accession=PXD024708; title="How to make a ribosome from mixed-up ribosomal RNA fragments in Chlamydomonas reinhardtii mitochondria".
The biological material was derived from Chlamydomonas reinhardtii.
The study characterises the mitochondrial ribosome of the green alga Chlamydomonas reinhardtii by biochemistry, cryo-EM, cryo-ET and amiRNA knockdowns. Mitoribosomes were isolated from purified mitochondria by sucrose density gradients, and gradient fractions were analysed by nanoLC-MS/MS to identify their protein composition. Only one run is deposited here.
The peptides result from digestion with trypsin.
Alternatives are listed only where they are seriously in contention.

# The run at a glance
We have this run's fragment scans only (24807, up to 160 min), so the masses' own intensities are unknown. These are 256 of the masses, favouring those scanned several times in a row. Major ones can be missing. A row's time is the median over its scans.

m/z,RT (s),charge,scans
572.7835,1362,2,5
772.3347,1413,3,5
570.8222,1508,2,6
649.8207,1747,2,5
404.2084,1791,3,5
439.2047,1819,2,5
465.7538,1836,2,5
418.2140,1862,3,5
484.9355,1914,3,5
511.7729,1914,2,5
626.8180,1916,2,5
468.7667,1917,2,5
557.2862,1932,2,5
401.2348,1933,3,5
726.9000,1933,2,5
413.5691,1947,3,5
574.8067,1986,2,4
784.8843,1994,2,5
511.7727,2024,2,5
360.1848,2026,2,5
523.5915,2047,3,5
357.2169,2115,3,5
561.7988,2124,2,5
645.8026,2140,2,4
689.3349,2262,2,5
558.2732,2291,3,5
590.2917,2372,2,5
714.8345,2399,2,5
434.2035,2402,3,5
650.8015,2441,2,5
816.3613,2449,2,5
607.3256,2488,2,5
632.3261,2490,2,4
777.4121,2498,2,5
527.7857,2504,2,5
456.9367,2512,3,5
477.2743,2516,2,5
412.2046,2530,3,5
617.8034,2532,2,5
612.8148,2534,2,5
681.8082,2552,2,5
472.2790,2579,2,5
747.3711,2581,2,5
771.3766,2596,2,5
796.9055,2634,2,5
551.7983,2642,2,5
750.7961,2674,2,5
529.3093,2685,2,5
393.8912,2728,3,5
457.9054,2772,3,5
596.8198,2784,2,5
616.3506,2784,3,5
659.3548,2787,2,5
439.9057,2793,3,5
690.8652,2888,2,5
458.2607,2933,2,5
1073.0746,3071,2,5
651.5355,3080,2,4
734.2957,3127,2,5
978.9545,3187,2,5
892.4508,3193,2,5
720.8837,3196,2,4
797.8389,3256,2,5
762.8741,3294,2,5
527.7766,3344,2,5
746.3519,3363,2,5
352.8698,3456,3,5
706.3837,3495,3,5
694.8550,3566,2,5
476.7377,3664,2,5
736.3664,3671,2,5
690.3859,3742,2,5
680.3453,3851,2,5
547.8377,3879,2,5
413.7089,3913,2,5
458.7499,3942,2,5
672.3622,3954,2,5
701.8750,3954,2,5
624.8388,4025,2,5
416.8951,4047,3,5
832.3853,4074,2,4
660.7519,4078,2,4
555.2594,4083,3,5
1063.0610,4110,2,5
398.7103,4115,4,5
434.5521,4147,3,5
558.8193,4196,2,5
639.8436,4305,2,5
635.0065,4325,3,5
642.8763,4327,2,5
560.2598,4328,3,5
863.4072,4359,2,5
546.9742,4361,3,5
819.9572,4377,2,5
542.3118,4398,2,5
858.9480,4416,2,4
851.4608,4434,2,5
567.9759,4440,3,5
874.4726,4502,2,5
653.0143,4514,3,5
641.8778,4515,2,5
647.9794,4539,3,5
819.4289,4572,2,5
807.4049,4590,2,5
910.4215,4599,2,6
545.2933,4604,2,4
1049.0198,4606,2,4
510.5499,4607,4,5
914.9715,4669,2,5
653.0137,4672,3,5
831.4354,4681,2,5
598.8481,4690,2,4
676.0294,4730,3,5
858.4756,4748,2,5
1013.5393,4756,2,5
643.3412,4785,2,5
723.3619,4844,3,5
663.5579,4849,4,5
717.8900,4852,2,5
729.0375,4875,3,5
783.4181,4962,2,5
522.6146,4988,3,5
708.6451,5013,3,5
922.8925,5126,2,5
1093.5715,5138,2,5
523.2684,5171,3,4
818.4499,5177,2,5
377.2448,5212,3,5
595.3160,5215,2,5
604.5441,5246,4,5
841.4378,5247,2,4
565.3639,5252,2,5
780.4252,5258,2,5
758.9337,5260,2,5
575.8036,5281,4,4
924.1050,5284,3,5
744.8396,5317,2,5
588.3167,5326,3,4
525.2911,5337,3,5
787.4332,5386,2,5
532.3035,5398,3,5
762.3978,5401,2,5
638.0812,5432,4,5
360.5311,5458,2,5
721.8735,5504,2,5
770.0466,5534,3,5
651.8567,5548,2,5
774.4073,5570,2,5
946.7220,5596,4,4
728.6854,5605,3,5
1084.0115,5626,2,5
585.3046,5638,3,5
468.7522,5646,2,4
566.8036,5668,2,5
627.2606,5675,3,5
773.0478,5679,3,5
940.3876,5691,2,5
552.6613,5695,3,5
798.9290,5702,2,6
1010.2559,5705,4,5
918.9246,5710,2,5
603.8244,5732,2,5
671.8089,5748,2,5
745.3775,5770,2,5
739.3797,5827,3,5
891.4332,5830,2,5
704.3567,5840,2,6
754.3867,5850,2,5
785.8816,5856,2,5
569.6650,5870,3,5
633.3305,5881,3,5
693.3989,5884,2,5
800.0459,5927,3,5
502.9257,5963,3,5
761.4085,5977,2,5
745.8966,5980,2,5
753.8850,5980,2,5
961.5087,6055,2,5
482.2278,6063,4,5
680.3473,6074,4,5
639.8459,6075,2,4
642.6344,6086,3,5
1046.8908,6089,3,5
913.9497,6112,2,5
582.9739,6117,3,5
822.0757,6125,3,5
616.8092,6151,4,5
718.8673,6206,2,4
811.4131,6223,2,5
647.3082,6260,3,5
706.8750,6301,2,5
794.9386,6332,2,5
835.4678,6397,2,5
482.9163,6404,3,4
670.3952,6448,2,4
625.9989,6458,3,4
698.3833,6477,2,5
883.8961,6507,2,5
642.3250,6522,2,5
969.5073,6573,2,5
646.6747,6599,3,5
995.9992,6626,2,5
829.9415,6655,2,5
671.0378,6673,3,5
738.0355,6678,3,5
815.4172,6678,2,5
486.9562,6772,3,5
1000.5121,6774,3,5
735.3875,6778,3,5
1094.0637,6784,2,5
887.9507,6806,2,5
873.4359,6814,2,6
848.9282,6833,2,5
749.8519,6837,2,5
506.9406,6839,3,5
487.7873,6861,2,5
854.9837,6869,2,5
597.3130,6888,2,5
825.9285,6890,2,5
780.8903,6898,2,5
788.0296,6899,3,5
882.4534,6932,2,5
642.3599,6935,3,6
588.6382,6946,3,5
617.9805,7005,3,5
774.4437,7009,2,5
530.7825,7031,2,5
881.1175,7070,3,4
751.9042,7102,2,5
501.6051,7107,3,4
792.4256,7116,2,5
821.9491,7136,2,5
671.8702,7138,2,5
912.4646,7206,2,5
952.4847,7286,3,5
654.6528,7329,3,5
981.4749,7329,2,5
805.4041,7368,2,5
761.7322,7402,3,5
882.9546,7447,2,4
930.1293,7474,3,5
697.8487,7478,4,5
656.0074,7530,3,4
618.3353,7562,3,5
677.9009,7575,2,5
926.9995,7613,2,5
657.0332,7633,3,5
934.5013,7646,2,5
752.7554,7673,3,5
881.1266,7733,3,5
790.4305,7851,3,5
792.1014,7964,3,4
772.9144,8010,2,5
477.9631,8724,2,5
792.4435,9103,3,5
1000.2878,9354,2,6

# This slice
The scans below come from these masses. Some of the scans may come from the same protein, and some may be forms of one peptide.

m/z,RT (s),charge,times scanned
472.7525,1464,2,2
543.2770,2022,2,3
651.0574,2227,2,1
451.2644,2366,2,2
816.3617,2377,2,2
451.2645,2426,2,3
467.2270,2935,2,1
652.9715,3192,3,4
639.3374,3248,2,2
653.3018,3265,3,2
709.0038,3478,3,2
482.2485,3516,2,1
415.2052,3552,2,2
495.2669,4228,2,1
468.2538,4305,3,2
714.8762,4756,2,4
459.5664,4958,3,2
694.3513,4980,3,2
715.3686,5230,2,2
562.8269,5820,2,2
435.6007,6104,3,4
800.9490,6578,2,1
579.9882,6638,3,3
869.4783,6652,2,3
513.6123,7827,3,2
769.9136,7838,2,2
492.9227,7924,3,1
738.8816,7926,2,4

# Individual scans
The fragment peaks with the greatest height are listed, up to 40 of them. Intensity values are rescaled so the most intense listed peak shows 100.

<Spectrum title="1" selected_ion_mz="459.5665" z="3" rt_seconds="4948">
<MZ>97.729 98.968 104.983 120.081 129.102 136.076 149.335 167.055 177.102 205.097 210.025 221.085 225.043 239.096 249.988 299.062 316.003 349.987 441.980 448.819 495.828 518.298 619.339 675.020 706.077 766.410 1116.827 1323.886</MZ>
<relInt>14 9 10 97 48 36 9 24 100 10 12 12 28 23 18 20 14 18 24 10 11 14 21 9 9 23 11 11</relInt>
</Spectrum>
Suggested sequence: GFYDKFTGSNLK 0.90
Annotated peaks:
- 120.081: F immonium
- 129.102: y1-H2O
- 136.076: Y immonium
- 177.102: a2
- 205.097: b2
- 518.298: y5
- 619.339: y6
- 766.410: y7

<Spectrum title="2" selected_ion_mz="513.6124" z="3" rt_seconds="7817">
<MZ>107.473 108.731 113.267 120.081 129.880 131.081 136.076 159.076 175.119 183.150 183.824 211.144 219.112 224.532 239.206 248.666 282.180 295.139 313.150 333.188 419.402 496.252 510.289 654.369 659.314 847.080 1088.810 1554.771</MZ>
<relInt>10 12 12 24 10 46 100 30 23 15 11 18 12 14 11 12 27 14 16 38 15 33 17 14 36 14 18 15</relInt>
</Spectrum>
Suggested sequence: SAPLAVEVLYYSAR 0.90
Annotated peaks:
- 131.081: a2
- 136.076: Y immonium
- 159.076: b2
- 175.119: y1
- 183.150: int PL-CO
- 211.144: int PL
- 282.180: int APL
- 333.188: y3
- 496.252: y4
- 510.289: int PLAVE
- 659.314: y5

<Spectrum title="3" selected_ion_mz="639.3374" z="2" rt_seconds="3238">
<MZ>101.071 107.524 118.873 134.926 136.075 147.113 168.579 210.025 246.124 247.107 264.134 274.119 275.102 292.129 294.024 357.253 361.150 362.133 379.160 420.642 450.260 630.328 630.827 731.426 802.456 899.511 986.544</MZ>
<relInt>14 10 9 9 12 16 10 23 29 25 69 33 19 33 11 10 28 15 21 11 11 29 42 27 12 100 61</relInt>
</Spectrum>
Suggested sequence: QYSPASMRPIK 0.99
Annotated peaks:
- 101.071: a1
- 136.075: Y immonium
- 147.113: y1
- 264.134: a2
- 274.119: b2-H2O
- 275.102: b2-NH3
- 292.129: b2
- 361.150: b3-H2O
- 362.133: b3-NH3
- 379.160: b3
- 450.260: y8 2+
- 630.328: precursor-H2O 2+
- 630.827: precursor-NH3 2+
- 731.426: y6
- 802.456: y7
- 899.511: y8
- 986.544: y9

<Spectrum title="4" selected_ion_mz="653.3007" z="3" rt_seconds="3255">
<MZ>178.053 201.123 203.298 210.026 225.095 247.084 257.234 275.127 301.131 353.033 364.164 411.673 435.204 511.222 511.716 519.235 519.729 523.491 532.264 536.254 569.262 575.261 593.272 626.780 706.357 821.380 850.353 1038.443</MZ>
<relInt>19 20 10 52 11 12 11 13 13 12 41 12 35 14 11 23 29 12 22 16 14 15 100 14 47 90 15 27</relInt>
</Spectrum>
Suggested sequence: TGVHHYGGN[Deamidated]NVDLGTAC[Carbamidomethyl]GK 0.45; alternatively TGVHHYGGNN[Deamidated]VDLGTAC[Carbamidomethyl]GK 0.40; alternatively another sequence or form 0.15
Annotated peaks (first sequence):
- 275.127: int HH
- 301.131: int HY
- 364.164: y3
- 435.204: y4
- 519.729: b10 2+
- 532.264: b5
- 536.254: y5
- 569.262: b11 2+
- 575.261: y11 2+
- 593.272: y6
- 626.780: b12 2+
- 706.357: y7
- 821.380: y8
- 1038.443: b10

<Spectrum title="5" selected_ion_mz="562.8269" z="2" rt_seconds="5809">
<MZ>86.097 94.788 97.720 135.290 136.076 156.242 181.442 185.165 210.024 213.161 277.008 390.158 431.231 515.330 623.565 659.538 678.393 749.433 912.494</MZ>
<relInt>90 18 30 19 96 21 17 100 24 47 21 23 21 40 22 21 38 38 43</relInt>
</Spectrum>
Suggested sequence: VLYAYGVLAR 0.90
Annotated peaks:
- 86.097: L/I immonium
- 136.076: Y immonium
- 185.165: a2
- 213.161: b2
- 515.330: y5
- 678.393: y6
- 749.433: y7
- 912.494: y8

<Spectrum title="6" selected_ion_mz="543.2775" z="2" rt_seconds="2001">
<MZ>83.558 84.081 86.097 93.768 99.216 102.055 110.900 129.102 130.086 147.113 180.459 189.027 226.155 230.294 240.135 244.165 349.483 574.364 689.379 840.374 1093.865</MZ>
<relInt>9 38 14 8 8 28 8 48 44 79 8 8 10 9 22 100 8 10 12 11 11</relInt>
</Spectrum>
Suggested sequence: [Gln->pyro-Glu]-QGVEDKEAVK 0.90
Annotated peaks:
- 84.081: K-NH3 immonium
- 102.055: E immonium
- 129.102: y1-H2O
- 130.086: y1-NH3
- 147.113: y1
- 240.135: a3
- 574.364: y5
- 689.379: y6
- 840.374: b8

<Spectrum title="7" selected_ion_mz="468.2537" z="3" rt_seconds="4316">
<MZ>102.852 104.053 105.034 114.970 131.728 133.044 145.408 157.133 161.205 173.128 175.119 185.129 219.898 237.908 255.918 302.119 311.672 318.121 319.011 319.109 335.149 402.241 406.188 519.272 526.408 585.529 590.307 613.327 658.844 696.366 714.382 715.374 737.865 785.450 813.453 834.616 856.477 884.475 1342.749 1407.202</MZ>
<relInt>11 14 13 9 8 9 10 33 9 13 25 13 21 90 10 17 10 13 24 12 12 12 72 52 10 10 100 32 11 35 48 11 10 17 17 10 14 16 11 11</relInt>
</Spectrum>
Suggested sequence: VERLDTVALAC[Carbamidomethyl]R 0.99
Annotated peaks:
- 133.044: C(cam) immonium
- 157.133: int AL-CO
- 175.119: y1
- 185.129: int AL
- 318.121: y2-NH3
- 335.149: y2
- 406.188: y3
- 519.272: y4
- 590.307: y5
- 613.327: b5
- 696.366: b6-H2O
- 714.382: b6
- 785.450: a7
- 813.453: b7
- 884.475: b8

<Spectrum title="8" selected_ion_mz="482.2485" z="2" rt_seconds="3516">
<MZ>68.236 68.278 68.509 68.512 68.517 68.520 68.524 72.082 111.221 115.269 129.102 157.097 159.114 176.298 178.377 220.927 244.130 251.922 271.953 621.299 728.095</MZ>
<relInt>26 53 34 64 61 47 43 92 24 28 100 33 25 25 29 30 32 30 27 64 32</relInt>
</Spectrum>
Suggested sequence: GVSVPGYER 0.90
Annotated peaks:
- 72.082: V immonium
- 129.102: a2
- 157.097: b2
- 244.130: b3
- 621.299: y5

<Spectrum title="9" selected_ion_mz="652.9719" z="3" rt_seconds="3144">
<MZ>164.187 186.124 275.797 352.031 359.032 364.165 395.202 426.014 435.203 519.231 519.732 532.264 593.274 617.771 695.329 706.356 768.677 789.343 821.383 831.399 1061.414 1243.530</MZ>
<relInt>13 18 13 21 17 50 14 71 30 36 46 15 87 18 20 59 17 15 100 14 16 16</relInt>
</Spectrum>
Suggested sequence: TGVHHYGGNNVDLGTAC[Carbamidomethyl]GK 0.99
Annotated peaks:
- 186.124: y2-H2O
- 364.165: y3
- 395.202: b4
- 435.203: y4
- 519.231: b10 2+
- 519.732: b10 2+ isotope
- 532.264: b5
- 593.274: y6
- 617.771: b12-NH3 2+
- 695.329: b6
- 706.356: y7
- 821.383: y8

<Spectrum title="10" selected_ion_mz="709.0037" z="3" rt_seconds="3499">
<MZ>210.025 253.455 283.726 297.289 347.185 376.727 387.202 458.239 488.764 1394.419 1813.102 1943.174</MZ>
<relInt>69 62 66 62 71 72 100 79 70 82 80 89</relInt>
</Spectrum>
Suggested sequence: HNIKAEVEQDSASQEAPDR selected as M+1 0.60; alternatively another sequence or form 0.40
Annotated peaks:
- 347.185: b6 2+
- 387.202: y3
- 458.239: y4

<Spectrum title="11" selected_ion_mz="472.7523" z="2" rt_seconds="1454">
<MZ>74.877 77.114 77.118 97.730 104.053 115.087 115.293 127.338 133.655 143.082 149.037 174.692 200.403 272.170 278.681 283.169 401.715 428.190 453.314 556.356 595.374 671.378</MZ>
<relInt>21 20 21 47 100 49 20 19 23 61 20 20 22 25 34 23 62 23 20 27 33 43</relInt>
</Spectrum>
Suggested sequence: AAMDGVKPR 0.98
Annotated peaks:
- 104.053: M immonium
- 115.087: a2
- 143.082: b2
- 272.170: y2
- 278.681: y5 2+
- 401.715: y7 2+
- 556.356: y5
- 671.378: y6

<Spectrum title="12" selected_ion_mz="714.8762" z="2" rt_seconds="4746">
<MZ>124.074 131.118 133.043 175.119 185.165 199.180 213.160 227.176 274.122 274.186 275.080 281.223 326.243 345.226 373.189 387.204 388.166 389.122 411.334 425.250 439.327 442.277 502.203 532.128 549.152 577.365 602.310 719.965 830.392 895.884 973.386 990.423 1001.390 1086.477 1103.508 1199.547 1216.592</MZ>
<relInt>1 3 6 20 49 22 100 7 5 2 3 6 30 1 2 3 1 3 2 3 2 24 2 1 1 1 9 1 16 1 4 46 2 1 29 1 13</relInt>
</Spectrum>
Suggested sequence: LVIIC[Carbamidomethyl]NNC[Carbamidomethyl]PAVR 0.99
Annotated peaks:
- 133.043: C(cam) immonium
- 175.119: y1
- 185.165: a2
- 199.180: int II-CO
- 213.160: b2
- 227.176: int II
- 274.122: int IC[Carbamidomethyl]
- 274.186: y2
- 275.080: int C[Carbamidomethyl]N
- 326.243: b3
- 345.226: y3
- 387.204: int IIC[Carbamidomethyl]
- 388.166: int IC[Carbamidomethyl]N
- 389.122: int C[Carbamidomethyl]NN
- 411.334: a4
- 425.250: y4-NH3
- 439.327: b4
- 442.277: y4
- 502.203: int IC[Carbamidomethyl]NN
- 549.152: int C[Carbamidomethyl]NNC[Carbamidomethyl]
- 602.310: y5
- 830.392: y7
- 990.423: y8
- 1086.477: y9-NH3
- 1103.508: y9
- 1216.592: y10

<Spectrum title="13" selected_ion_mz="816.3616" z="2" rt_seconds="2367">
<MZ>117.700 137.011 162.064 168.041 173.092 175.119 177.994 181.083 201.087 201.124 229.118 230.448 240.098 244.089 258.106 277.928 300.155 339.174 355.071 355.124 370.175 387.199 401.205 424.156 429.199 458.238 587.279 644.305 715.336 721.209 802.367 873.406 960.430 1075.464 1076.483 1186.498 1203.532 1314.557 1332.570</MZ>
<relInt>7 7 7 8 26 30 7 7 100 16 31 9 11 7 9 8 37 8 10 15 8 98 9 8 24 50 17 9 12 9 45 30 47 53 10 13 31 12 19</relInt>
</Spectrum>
Suggested sequence: AEVEQDSASQEAPDR 0.99
Annotated peaks:
- 173.092: a2
- 175.119: y1
- 201.087: b2
- 201.124: int EV-CO
- 229.118: int EV
- 240.098: int EQ-H2O
- 258.106: int EQ
- 300.155: b3
- 370.175: y3-NH3
- 387.199: y3
- 401.205: a4
- 429.199: b4
- 458.238: y4
- 587.279: y5
- 715.336: y6
- 802.367: y7
- 873.406: y8
- 960.430: y9
- 1075.464: y10
- 1186.498: y11-NH3
- 1203.532: y11
- 1314.557: y12-H2O
- 1332.570: y12

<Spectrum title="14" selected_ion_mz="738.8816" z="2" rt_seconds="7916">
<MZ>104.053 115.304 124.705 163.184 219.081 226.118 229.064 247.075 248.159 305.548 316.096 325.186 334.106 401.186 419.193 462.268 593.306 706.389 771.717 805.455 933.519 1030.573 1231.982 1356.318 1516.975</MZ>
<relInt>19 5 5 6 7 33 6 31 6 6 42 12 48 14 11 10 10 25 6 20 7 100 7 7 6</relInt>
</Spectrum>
Suggested sequence: MDSLPQVLMSVTR 0.99
Annotated peaks:
- 104.053: M immonium
- 219.081: a2
- 226.118: int PQ
- 229.064: b2-H2O
- 247.075: b2
- 316.096: b3-H2O
- 325.186: int PQV
- 334.106: b3
- 419.193: int MSVT
- 462.268: y4
- 593.306: y5
- 706.389: y6
- 805.455: y7
- 933.519: y8
- 1030.573: y9

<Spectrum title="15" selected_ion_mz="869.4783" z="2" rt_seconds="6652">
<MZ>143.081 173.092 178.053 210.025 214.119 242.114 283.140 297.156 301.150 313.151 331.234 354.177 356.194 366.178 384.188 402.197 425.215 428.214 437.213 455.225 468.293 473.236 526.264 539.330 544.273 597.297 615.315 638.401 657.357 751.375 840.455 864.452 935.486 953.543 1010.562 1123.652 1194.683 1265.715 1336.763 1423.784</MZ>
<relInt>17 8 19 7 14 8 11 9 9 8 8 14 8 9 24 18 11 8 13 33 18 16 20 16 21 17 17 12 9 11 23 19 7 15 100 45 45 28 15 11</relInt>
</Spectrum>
Suggested sequence: AAATSAAALGLSDVAHALK 0.99
Annotated peaks:
- 143.081: b2
- 173.092: int AT
- 214.119: b3
- 297.156: b4-H2O
- 301.150: int SAAA
- 331.234: y3
- 384.188: b5-H2O
- 402.197: b5
- 455.225: b6-H2O
- 468.293: y4
- 473.236: b6
- 526.264: b7-H2O
- 539.330: y5
- 544.273: b7
- 597.297: b8-H2O
- 615.315: b8
- 638.401: y6
- 840.455: y8
- 953.543: y9
- 1010.562: y10
- 1123.652: y11
- 1194.683: y12
- 1265.715: y13
- 1336.763: y14
- 1423.784: y15

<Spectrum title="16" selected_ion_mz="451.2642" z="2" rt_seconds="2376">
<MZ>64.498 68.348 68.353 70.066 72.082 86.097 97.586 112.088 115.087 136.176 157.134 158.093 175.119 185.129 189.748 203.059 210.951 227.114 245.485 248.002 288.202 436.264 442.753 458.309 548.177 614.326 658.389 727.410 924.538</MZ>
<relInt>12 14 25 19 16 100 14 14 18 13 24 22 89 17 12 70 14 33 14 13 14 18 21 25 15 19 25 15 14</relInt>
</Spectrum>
Suggested sequence: SRAEGILR 0.75; alternatively another sequence or form 0.25
Annotated peaks:
- 86.097: L/I immonium
- 112.088: R-NH3 immonium
- 158.093: y1-NH3
- 175.119: y1
- 227.114: b2-NH3
- 288.202: y2
- 442.753: precursor-NH3 2+
- 458.309: y4
- 614.326: b6
- 658.389: y6
- 727.410: b7

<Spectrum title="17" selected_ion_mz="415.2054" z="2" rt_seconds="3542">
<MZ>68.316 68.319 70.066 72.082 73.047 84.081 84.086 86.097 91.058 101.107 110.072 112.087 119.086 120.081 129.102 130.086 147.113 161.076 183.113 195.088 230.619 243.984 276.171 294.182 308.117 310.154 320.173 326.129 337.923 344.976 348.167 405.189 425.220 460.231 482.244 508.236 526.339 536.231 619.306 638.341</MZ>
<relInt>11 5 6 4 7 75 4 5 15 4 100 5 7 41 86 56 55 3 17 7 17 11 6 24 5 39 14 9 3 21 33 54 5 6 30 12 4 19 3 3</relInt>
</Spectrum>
Suggested sequence: [Gln->pyro-Glu]-QVHGMFK 0.99
Annotated peaks:
- 72.082: V immonium
- 84.081: K-NH3 immonium
- 101.107: K immonium
- 110.072: H immonium
- 120.081: F immonium
- 129.102: y1-H2O
- 130.086: y1-NH3
- 147.113: y1
- 183.113: a2
- 195.088: int HG
- 276.171: y2-H2O
- 294.182: y2
- 310.154: y5 2+
- 320.173: a3
- 326.129: int HGM
- 348.167: b3
- 405.189: b4
- 425.220: y3
- 482.244: y4
- 508.236: a5
- 536.231: b5
- 619.306: y5

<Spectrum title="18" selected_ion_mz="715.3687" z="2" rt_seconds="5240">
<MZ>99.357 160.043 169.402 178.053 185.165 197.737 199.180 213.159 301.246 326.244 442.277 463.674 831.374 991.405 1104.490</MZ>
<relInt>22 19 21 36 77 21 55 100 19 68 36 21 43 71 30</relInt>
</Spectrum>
Suggested sequence: LVIIC[Carbamidomethyl]N[Deamidated]NC[Carbamidomethyl]PAVR 0.45; alternatively LVIIC[Carbamidomethyl]NN[Deamidated]C[Carbamidomethyl]PAVR 0.45
Annotated peaks (first sequence):
- 185.165: a2
- 213.159: b2
- 326.244: b3
- 442.277: y4
- 831.374: y7
- 991.405: y8
- 1104.490: y9

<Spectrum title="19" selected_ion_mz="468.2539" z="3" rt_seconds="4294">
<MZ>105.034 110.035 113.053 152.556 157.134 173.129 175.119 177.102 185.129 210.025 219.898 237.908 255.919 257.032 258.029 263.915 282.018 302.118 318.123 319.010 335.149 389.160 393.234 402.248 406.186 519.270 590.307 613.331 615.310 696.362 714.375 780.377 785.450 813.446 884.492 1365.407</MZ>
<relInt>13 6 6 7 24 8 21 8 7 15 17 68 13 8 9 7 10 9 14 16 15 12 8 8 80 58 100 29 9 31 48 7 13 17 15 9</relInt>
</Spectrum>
Same precursor as scan 7 and at about the same time. Recurring here: scan 7's b5, b6, b7, y1, y2, y3, y4 and y5.
Suggested sequence: VERLDTVALAC[Carbamidomethyl]R 0.99
Annotated peaks:
- 157.134: int AL-CO
- 175.119: y1
- 185.129: int AL
- 318.123: y2-NH3
- 335.149: y2
- 389.160: y3-NH3
- 406.186: y3
- 519.270: y4
- 590.307: y5
- 613.331: b5
- 696.362: b6-H2O
- 714.375: b6
- 785.450: a7
- 813.446: b7

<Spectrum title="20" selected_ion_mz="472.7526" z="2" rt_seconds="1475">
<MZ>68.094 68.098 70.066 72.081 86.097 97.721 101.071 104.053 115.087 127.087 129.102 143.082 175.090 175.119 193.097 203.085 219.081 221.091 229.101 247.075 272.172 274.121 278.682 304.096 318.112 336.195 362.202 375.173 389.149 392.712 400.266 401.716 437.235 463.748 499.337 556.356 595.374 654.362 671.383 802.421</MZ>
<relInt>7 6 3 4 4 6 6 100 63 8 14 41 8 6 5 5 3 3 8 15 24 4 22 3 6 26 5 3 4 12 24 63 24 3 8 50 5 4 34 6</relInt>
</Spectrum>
Same precursor as scan 11 and at about the same time. The peaks in common include scan 11's b2, y2, y5, y5 2+, y6 and y7 2+.
Suggested sequence: AAMDGVKPR 0.99
Annotated peaks:
- 70.066: P immonium
- 72.081: V immonium
- 104.053: M immonium
- 115.087: a2
- 143.082: b2
- 175.090: int AM-CO
- 175.119: y1
- 203.085: int AM
- 219.081: int MD-CO
- 247.075: int MD
- 272.172: y2
- 274.121: b3
- 278.682: y5 2+
- 304.096: int MDG
- 318.112: int AMD
- 336.195: y6 2+
- 389.149: b4
- 392.712: y7-H2O 2+
- 400.266: y3
- 401.716: y7 2+
- 437.235: y8 2+
- 463.748: precursor-H2O 2+
- 499.337: y4
- 556.356: y5
- 654.362: y6-NH3
- 671.383: y6
- 802.421: y7

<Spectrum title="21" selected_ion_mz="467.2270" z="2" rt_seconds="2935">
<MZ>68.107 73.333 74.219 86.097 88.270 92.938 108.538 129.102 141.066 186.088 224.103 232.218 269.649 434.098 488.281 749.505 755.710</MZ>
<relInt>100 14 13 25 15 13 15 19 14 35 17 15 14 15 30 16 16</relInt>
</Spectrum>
Suggested sequence: ANMEELAR 0.60; alternatively another sequence or form 0.40
Annotated peaks:
- 86.097: L/I immonium
- 186.088: b2
- 488.281: y4

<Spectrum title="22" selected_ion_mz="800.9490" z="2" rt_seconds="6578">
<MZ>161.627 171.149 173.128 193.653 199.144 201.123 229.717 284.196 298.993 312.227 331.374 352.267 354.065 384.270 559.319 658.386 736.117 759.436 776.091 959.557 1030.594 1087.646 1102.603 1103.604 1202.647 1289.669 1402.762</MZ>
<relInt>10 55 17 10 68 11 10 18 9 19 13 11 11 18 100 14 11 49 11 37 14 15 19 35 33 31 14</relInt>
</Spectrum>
Suggested sequence: VVLSN[Deamidated]GASITVPSSLR 0.95
Annotated peaks:
- 171.149: a2
- 173.128: int LS-CO
- 199.144: b2
- 201.123: int LS
- 312.227: b3
- 559.319: y5
- 658.386: y6
- 759.436: y7
- 959.557: y9
- 1030.594: y10
- 1202.647: y12
- 1289.669: y13
- 1402.762: y14

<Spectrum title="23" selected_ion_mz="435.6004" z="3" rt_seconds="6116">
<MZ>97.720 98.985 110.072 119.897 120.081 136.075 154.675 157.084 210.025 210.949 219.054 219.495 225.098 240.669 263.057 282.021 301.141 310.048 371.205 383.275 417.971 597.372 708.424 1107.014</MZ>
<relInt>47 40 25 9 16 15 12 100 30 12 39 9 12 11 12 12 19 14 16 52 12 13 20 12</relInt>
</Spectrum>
Suggested sequence: LRIPPMLLHSK 0.90
Annotated peaks:
- 110.072: H immonium
- 240.669: b4 2+
- 371.205: y3
- 383.275: b3
- 597.372: y5
- 708.424: b6

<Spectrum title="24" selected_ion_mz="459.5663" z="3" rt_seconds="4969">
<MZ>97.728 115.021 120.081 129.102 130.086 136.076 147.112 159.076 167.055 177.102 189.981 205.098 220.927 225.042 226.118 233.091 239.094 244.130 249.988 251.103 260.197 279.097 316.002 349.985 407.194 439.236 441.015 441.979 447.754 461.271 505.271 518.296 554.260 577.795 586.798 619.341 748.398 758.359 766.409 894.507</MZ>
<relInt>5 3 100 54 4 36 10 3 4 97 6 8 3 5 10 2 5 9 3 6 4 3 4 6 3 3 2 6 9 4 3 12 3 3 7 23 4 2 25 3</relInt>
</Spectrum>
Same precursor as scan 1 and at about the same time. Shared peaks include that scan's b2, y5, y6 and y7.
Suggested sequence: GFYDKFTGSNLK 0.99
Annotated peaks:
- 120.081: F immonium
- 129.102: y1-H2O
- 130.086: y1-NH3
- 136.076: Y immonium
- 147.112: y1
- 159.076: int TG
- 177.102: a2
- 205.098: b2
- 244.130: int DK
- 251.103: int YD-CO
- 260.197: y2
- 279.097: int YD
- 407.194: int YDK
- 439.236: y8-NH3 2+
- 447.754: y8 2+
- 461.271: y4
- 505.271: y9 2+
- 518.296: y5
- 554.260: int FYDK
- 577.795: y10-H2O 2+
- 586.798: y10 2+
- 619.341: y6
- 748.398: y7-H2O
- 758.359: b6
- 766.409: y7
- 894.507: y8

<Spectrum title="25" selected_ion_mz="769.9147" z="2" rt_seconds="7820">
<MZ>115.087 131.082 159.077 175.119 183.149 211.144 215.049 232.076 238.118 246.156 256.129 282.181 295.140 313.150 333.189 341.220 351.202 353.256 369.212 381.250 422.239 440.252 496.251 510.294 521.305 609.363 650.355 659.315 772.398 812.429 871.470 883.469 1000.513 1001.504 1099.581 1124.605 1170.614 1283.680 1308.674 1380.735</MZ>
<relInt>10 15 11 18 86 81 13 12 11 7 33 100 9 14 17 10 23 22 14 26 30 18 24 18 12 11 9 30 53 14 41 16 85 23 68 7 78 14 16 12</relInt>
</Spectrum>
The same neutral mass as scan 2, in a different charge state and at about the same time. Recurring here: scan 2's b2, y1, y3, y4 and y5.
Suggested sequence: SAPLAVEVLYYSAR 0.99
Annotated peaks:
- 131.082: a2
- 159.077: b2
- 175.119: y1
- 183.149: int PL-CO
- 211.144: int PL
- 238.118: b3-H2O
- 246.156: y2
- 256.129: b3
- 282.181: int APL
- 333.189: y3
- 341.220: a4
- 351.202: b4-H2O
- 369.212: b4
- 381.250: int PLAV
- 422.239: b5-H2O
- 440.252: b5
- 496.251: y4
- 510.294: int PLAVE
- 521.305: b6-H2O
- 609.363: int PLAVEV
- 650.355: b7-H2O
- 659.315: y5
- 772.398: y6
- 871.470: y7
- 1000.513: y8
- 1099.581: y9
- 1170.614: y10
- 1380.735: y12

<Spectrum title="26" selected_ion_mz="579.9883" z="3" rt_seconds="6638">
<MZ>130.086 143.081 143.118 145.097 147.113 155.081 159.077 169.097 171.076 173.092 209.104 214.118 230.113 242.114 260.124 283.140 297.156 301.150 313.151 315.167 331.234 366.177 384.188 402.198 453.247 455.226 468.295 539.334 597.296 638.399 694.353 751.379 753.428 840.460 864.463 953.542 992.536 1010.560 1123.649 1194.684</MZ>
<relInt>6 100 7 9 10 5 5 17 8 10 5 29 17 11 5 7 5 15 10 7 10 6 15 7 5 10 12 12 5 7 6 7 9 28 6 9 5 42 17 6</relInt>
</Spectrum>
Same neutral mass as scan 15, at another charge and at about the same time. Shared peaks include scan 15's y4, y5, y6, y8, y9, y10, y11 and y12.
Suggested sequence: AAATSAAALGLSDVAHALK 0.99
Annotated peaks:
- 130.086: y1-NH3
- 143.081: b2
- 145.097: int AT-CO
- 147.113: y1
- 155.081: int AT-H2O
- 159.077: int SA
- 173.092: int AT
- 209.104: int AH
- 214.118: b3
- 230.113: int SAA
- 242.114: int ATS-H2O
- 260.124: int ATS
- 297.156: b4-H2O
- 301.150: int SAAA
- 315.167: b4
- 331.234: y3
- 384.188: b5-H2O
- 402.198: b5
- 455.226: b6-H2O
- 468.295: y4
- 539.334: y5
- 597.296: b8-H2O
- 638.399: y6
- 753.428: y7
- 840.460: y8
- 953.542: y9
- 1010.560: y10
- 1123.649: y11
- 1194.684: y12

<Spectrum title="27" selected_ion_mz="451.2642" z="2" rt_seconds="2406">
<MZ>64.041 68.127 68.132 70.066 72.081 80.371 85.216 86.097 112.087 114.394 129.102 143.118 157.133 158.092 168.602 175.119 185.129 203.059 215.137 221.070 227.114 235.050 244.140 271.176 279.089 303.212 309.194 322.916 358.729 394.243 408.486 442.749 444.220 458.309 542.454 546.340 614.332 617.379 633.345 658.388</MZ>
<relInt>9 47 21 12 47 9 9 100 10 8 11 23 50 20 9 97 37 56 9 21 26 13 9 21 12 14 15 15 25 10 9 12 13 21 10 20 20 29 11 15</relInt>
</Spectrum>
Suggested sequence: SRAEGILR 0.55; alternatively another sequence or form 0.45
Annotated peaks:
- 86.097: L/I immonium
- 112.087: R-NH3 immonium
- 158.092: y1-NH3
- 175.119: y1
- 227.114: b2-NH3
- 244.140: b2
- 271.176: y2-NH3
- 442.749: precursor-NH3 2+
- 444.220: b4
- 458.309: y4
- 614.332: b6
- 658.388: y6

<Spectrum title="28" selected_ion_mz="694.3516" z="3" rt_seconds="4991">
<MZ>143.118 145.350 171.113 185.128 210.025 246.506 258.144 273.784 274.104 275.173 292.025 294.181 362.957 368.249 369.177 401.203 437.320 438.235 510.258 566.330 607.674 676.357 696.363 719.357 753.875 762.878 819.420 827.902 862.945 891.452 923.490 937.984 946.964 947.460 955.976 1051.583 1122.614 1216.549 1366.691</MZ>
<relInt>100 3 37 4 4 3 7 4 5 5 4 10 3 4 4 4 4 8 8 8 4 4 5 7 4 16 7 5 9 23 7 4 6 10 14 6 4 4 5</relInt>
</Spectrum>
Suggested sequence: GLEGSLSADEAKEVEKYQK 0.99
Annotated peaks:
- 143.118: a2
- 171.113: b2
- 258.144: y2-NH3
- 274.104: int EGS
- 275.173: y2
- 438.235: y3
- 566.330: y4
- 719.357: y12 2+
- 753.875: y13-H2O 2+
- 762.878: y13 2+
- 819.420: y14 2+
- 862.945: y15 2+
- 891.452: y16 2+
- 923.490: y7
- 946.964: y17-H2O 2+
- 947.460: y17-NH3 2+
- 955.976: y17 2+
- 1051.583: y8
- 1122.614: y9
- 1366.691: y11

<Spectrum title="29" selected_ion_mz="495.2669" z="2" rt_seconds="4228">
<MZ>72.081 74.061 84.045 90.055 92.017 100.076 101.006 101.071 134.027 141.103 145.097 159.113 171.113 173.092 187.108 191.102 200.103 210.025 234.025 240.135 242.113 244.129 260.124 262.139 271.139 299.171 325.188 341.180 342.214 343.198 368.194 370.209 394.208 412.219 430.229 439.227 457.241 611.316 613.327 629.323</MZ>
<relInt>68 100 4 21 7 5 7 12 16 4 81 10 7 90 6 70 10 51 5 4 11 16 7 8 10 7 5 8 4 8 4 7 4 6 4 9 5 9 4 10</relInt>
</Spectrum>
Suggested sequence: TASVAQAVATA 0.99
Annotated peaks:
- 72.081: V immonium
- 74.061: a1
- 84.045: Q-NH3 immonium
- 90.055: y1
- 101.071: Q immonium
- 145.097: a2
- 159.113: int SV-CO
- 171.113: int VA
- 173.092: b2
- 187.108: int SV
- 191.102: y2
- 200.103: int AQ
- 242.113: b3-H2O
- 244.129: y3-H2O
- 260.124: b3
- 262.139: y3
- 271.139: int AQA
- 299.171: int VAQ
- 341.180: b4-H2O
- 343.198: y4-H2O
- 370.209: int VAQA
- 412.219: b5-H2O
- 430.229: b5
- 611.316: b7-H2O
- 613.327: y7-H2O
- 629.323: b7

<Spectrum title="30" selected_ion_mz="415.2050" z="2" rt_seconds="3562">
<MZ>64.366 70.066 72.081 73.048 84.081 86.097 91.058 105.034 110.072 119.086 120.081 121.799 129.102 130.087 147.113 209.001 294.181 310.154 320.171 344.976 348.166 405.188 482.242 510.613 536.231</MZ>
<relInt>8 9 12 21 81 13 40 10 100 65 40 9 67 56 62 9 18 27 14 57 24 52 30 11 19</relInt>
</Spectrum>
Same precursor as scan 17 and at about the same time. The peaks in common include that scan's b3, b4, b5, y1, y2, y4 and y5 2+.
Suggested sequence: [Gln->pyro-Glu]-QVHGMFK 0.99
Annotated peaks:
- 72.081: V immonium
- 84.081: K-NH3 immonium
- 110.072: H immonium
- 120.081: F immonium
- 129.102: y1-H2O
- 130.087: y1-NH3
- 147.113: y1
- 294.181: y2
- 310.154: y5 2+
- 320.171: a3
- 348.166: b3
- 405.188: b4
- 482.242: y4
- 536.231: b5

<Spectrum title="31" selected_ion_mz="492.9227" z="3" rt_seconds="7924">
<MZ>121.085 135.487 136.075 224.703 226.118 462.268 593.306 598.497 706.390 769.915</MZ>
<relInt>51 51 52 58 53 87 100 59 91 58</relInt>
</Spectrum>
Same neutral mass as scan 14, in a different charge state and at about the same time. Shared peaks include that scan's y4, y5 and y6.
Suggested sequence: MDSLPQVLMSVTR 0.90
Annotated peaks:
- 226.118: int PQ
- 462.268: y4
- 593.306: y5
- 706.390: y6

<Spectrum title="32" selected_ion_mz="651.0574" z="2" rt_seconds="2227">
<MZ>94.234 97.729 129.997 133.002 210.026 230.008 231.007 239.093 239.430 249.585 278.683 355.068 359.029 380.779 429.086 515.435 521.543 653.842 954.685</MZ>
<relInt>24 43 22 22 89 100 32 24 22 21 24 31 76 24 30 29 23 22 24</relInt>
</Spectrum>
Suggested sequence: unassigned

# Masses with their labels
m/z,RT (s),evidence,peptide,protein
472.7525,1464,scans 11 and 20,AAMDGVKPR,Uncharacterized protein (A0A2K3D424)
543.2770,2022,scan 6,[Gln->pyro-Glu]-QGVEDKEAVK,Uncharacterized protein (A8J070)
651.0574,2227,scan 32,unknown,-
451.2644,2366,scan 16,SRAEGILR (uncertain),"Uncharacterized protein (A0A2K3D424), if the peptide is right"
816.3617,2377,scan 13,AEVEQDSASQEAPDR,Uncharacterized protein (A0A2K3DK44)
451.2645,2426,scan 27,SRAEGILR (uncertain),"Uncharacterized protein (A0A2K3D424), if the peptide is right"
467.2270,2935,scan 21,ANMEELAR (uncertain),"methylmalonate-semialdehyde dehydrogenase (CoA acylating) (A8J3L9), if the peptide is right"
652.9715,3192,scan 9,TGVHHYGGNNVDLGTAC[Carbamidomethyl]GK,Ribosomal protein eL8/eL30/eS12/Gadd45 domain-containing protein (A8ICT1)
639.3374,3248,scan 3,QYSPASMRPIK,Uncharacterized protein (A8JCE9)
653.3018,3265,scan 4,TGVHHYGGN[Deamidated]NVDLGTAC[Carbamidomethyl]GK (site uncertain),Ribosomal protein eL8/eL30/eS12/Gadd45 domain-containing protein (A8ICT1)
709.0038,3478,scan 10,HNIKAEVEQDSASQEAPDR selected as M+1 (uncertain),"Uncharacterized protein (A0A2K3DK44), if the peptide is right"
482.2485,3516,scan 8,GVSVPGYER,methylmalonate-semialdehyde dehydrogenase (CoA acylating) (A8J3L9)
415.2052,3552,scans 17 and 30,[Gln->pyro-Glu]-QVHGMFK,Uncharacterized protein (A0A2K3D424)
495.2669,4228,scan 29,TASVAQAVATA,Uncharacterized protein (A8J070)
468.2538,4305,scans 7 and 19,VERLDTVALAC[Carbamidomethyl]R,Uncharacterized protein (A8J070)
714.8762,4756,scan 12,LVIIC[Carbamidomethyl]NNC[Carbamidomethyl]PAVR,Ribosomal protein eL8/eL30/eS12/Gadd45 domain-containing protein (A8ICT1)
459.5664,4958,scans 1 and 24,GFYDKFTGSNLK,Uncharacterized protein (A0A2K3DK44)
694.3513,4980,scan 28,GLEGSLSADEAKEVEKYQK,Uncharacterized protein (A8JCE9)
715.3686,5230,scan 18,LVIIC[Carbamidomethyl]N[Deamidated]NC[Carbamidomethyl]PAVR (site uncertain),Ribosomal protein eL8/eL30/eS12/Gadd45 domain-containing protein (A8ICT1)
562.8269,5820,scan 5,VLYAYGVLAR,Uncharacterized protein (A8J070)
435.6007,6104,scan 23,LRIPPMLLHSK,Uncharacterized protein (A0A2K3D424)
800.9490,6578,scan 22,VVLSN[Deamidated]GASITVPSSLR,Uncharacterized protein (A0A2K3DK44)
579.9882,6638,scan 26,AAATSAAALGLSDVAHALK,Uncharacterized protein (A8J070)
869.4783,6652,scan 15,AAATSAAALGLSDVAHALK,Uncharacterized protein (A8J070)
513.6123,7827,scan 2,SAPLAVEVLYYSAR,Uncharacterized protein (A8J070)
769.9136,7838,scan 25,SAPLAVEVLYYSAR,Uncharacterized protein (A8J070)
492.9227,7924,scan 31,MDSLPQVLMSVTR,Uncharacterized protein (A8J070)
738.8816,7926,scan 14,MDSLPQVLMSVTR,Uncharacterized protein (A8J070)

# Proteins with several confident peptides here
- Scans 1, 13, 22 and 24: 3 peptides of Uncharacterized protein (CHLRE_07g334025v5, A0A2K3DK44). These scans cover residues 11-26, 51-65 and 68-79 of its 87 residues. Scan 10 may belong here too.
- Scans 2, 5, 6, 7, 14, 15, 19, 25, 26, 29 and 31: 7 peptides of Uncharacterized protein (CHLRE_09g392579v5, A8J070). These scans cover residues 227-239, 467-476, 499-510, 580-603 and 659-688 of its 688 residues.
- Scans 3 and 28: 2 peptides of Uncharacterized protein (CHLRE_07g338050v5, A8JCE9). These scans cover residues 290-308 and 356-366 of its 366 residues.
- Scans 4, 9, 12 and 18: 2 peptides of Ribosomal protein eL8/eL30/eS12/Gadd45 domain-containing protein (CHLRE_10g420750v5, A8ICT1). These scans cover residues 46-57 and 70-88 of its 110 residues.
- Scans 11, 17, 20, 23 and 30: 3 peptides of Uncharacterized protein (CHLRE_12g521050v5, A0A2K3D424). These scans cover residues 281-291, 306-312 and 322-330 of its 334 residues. Scans 16 and 27 may belong here too.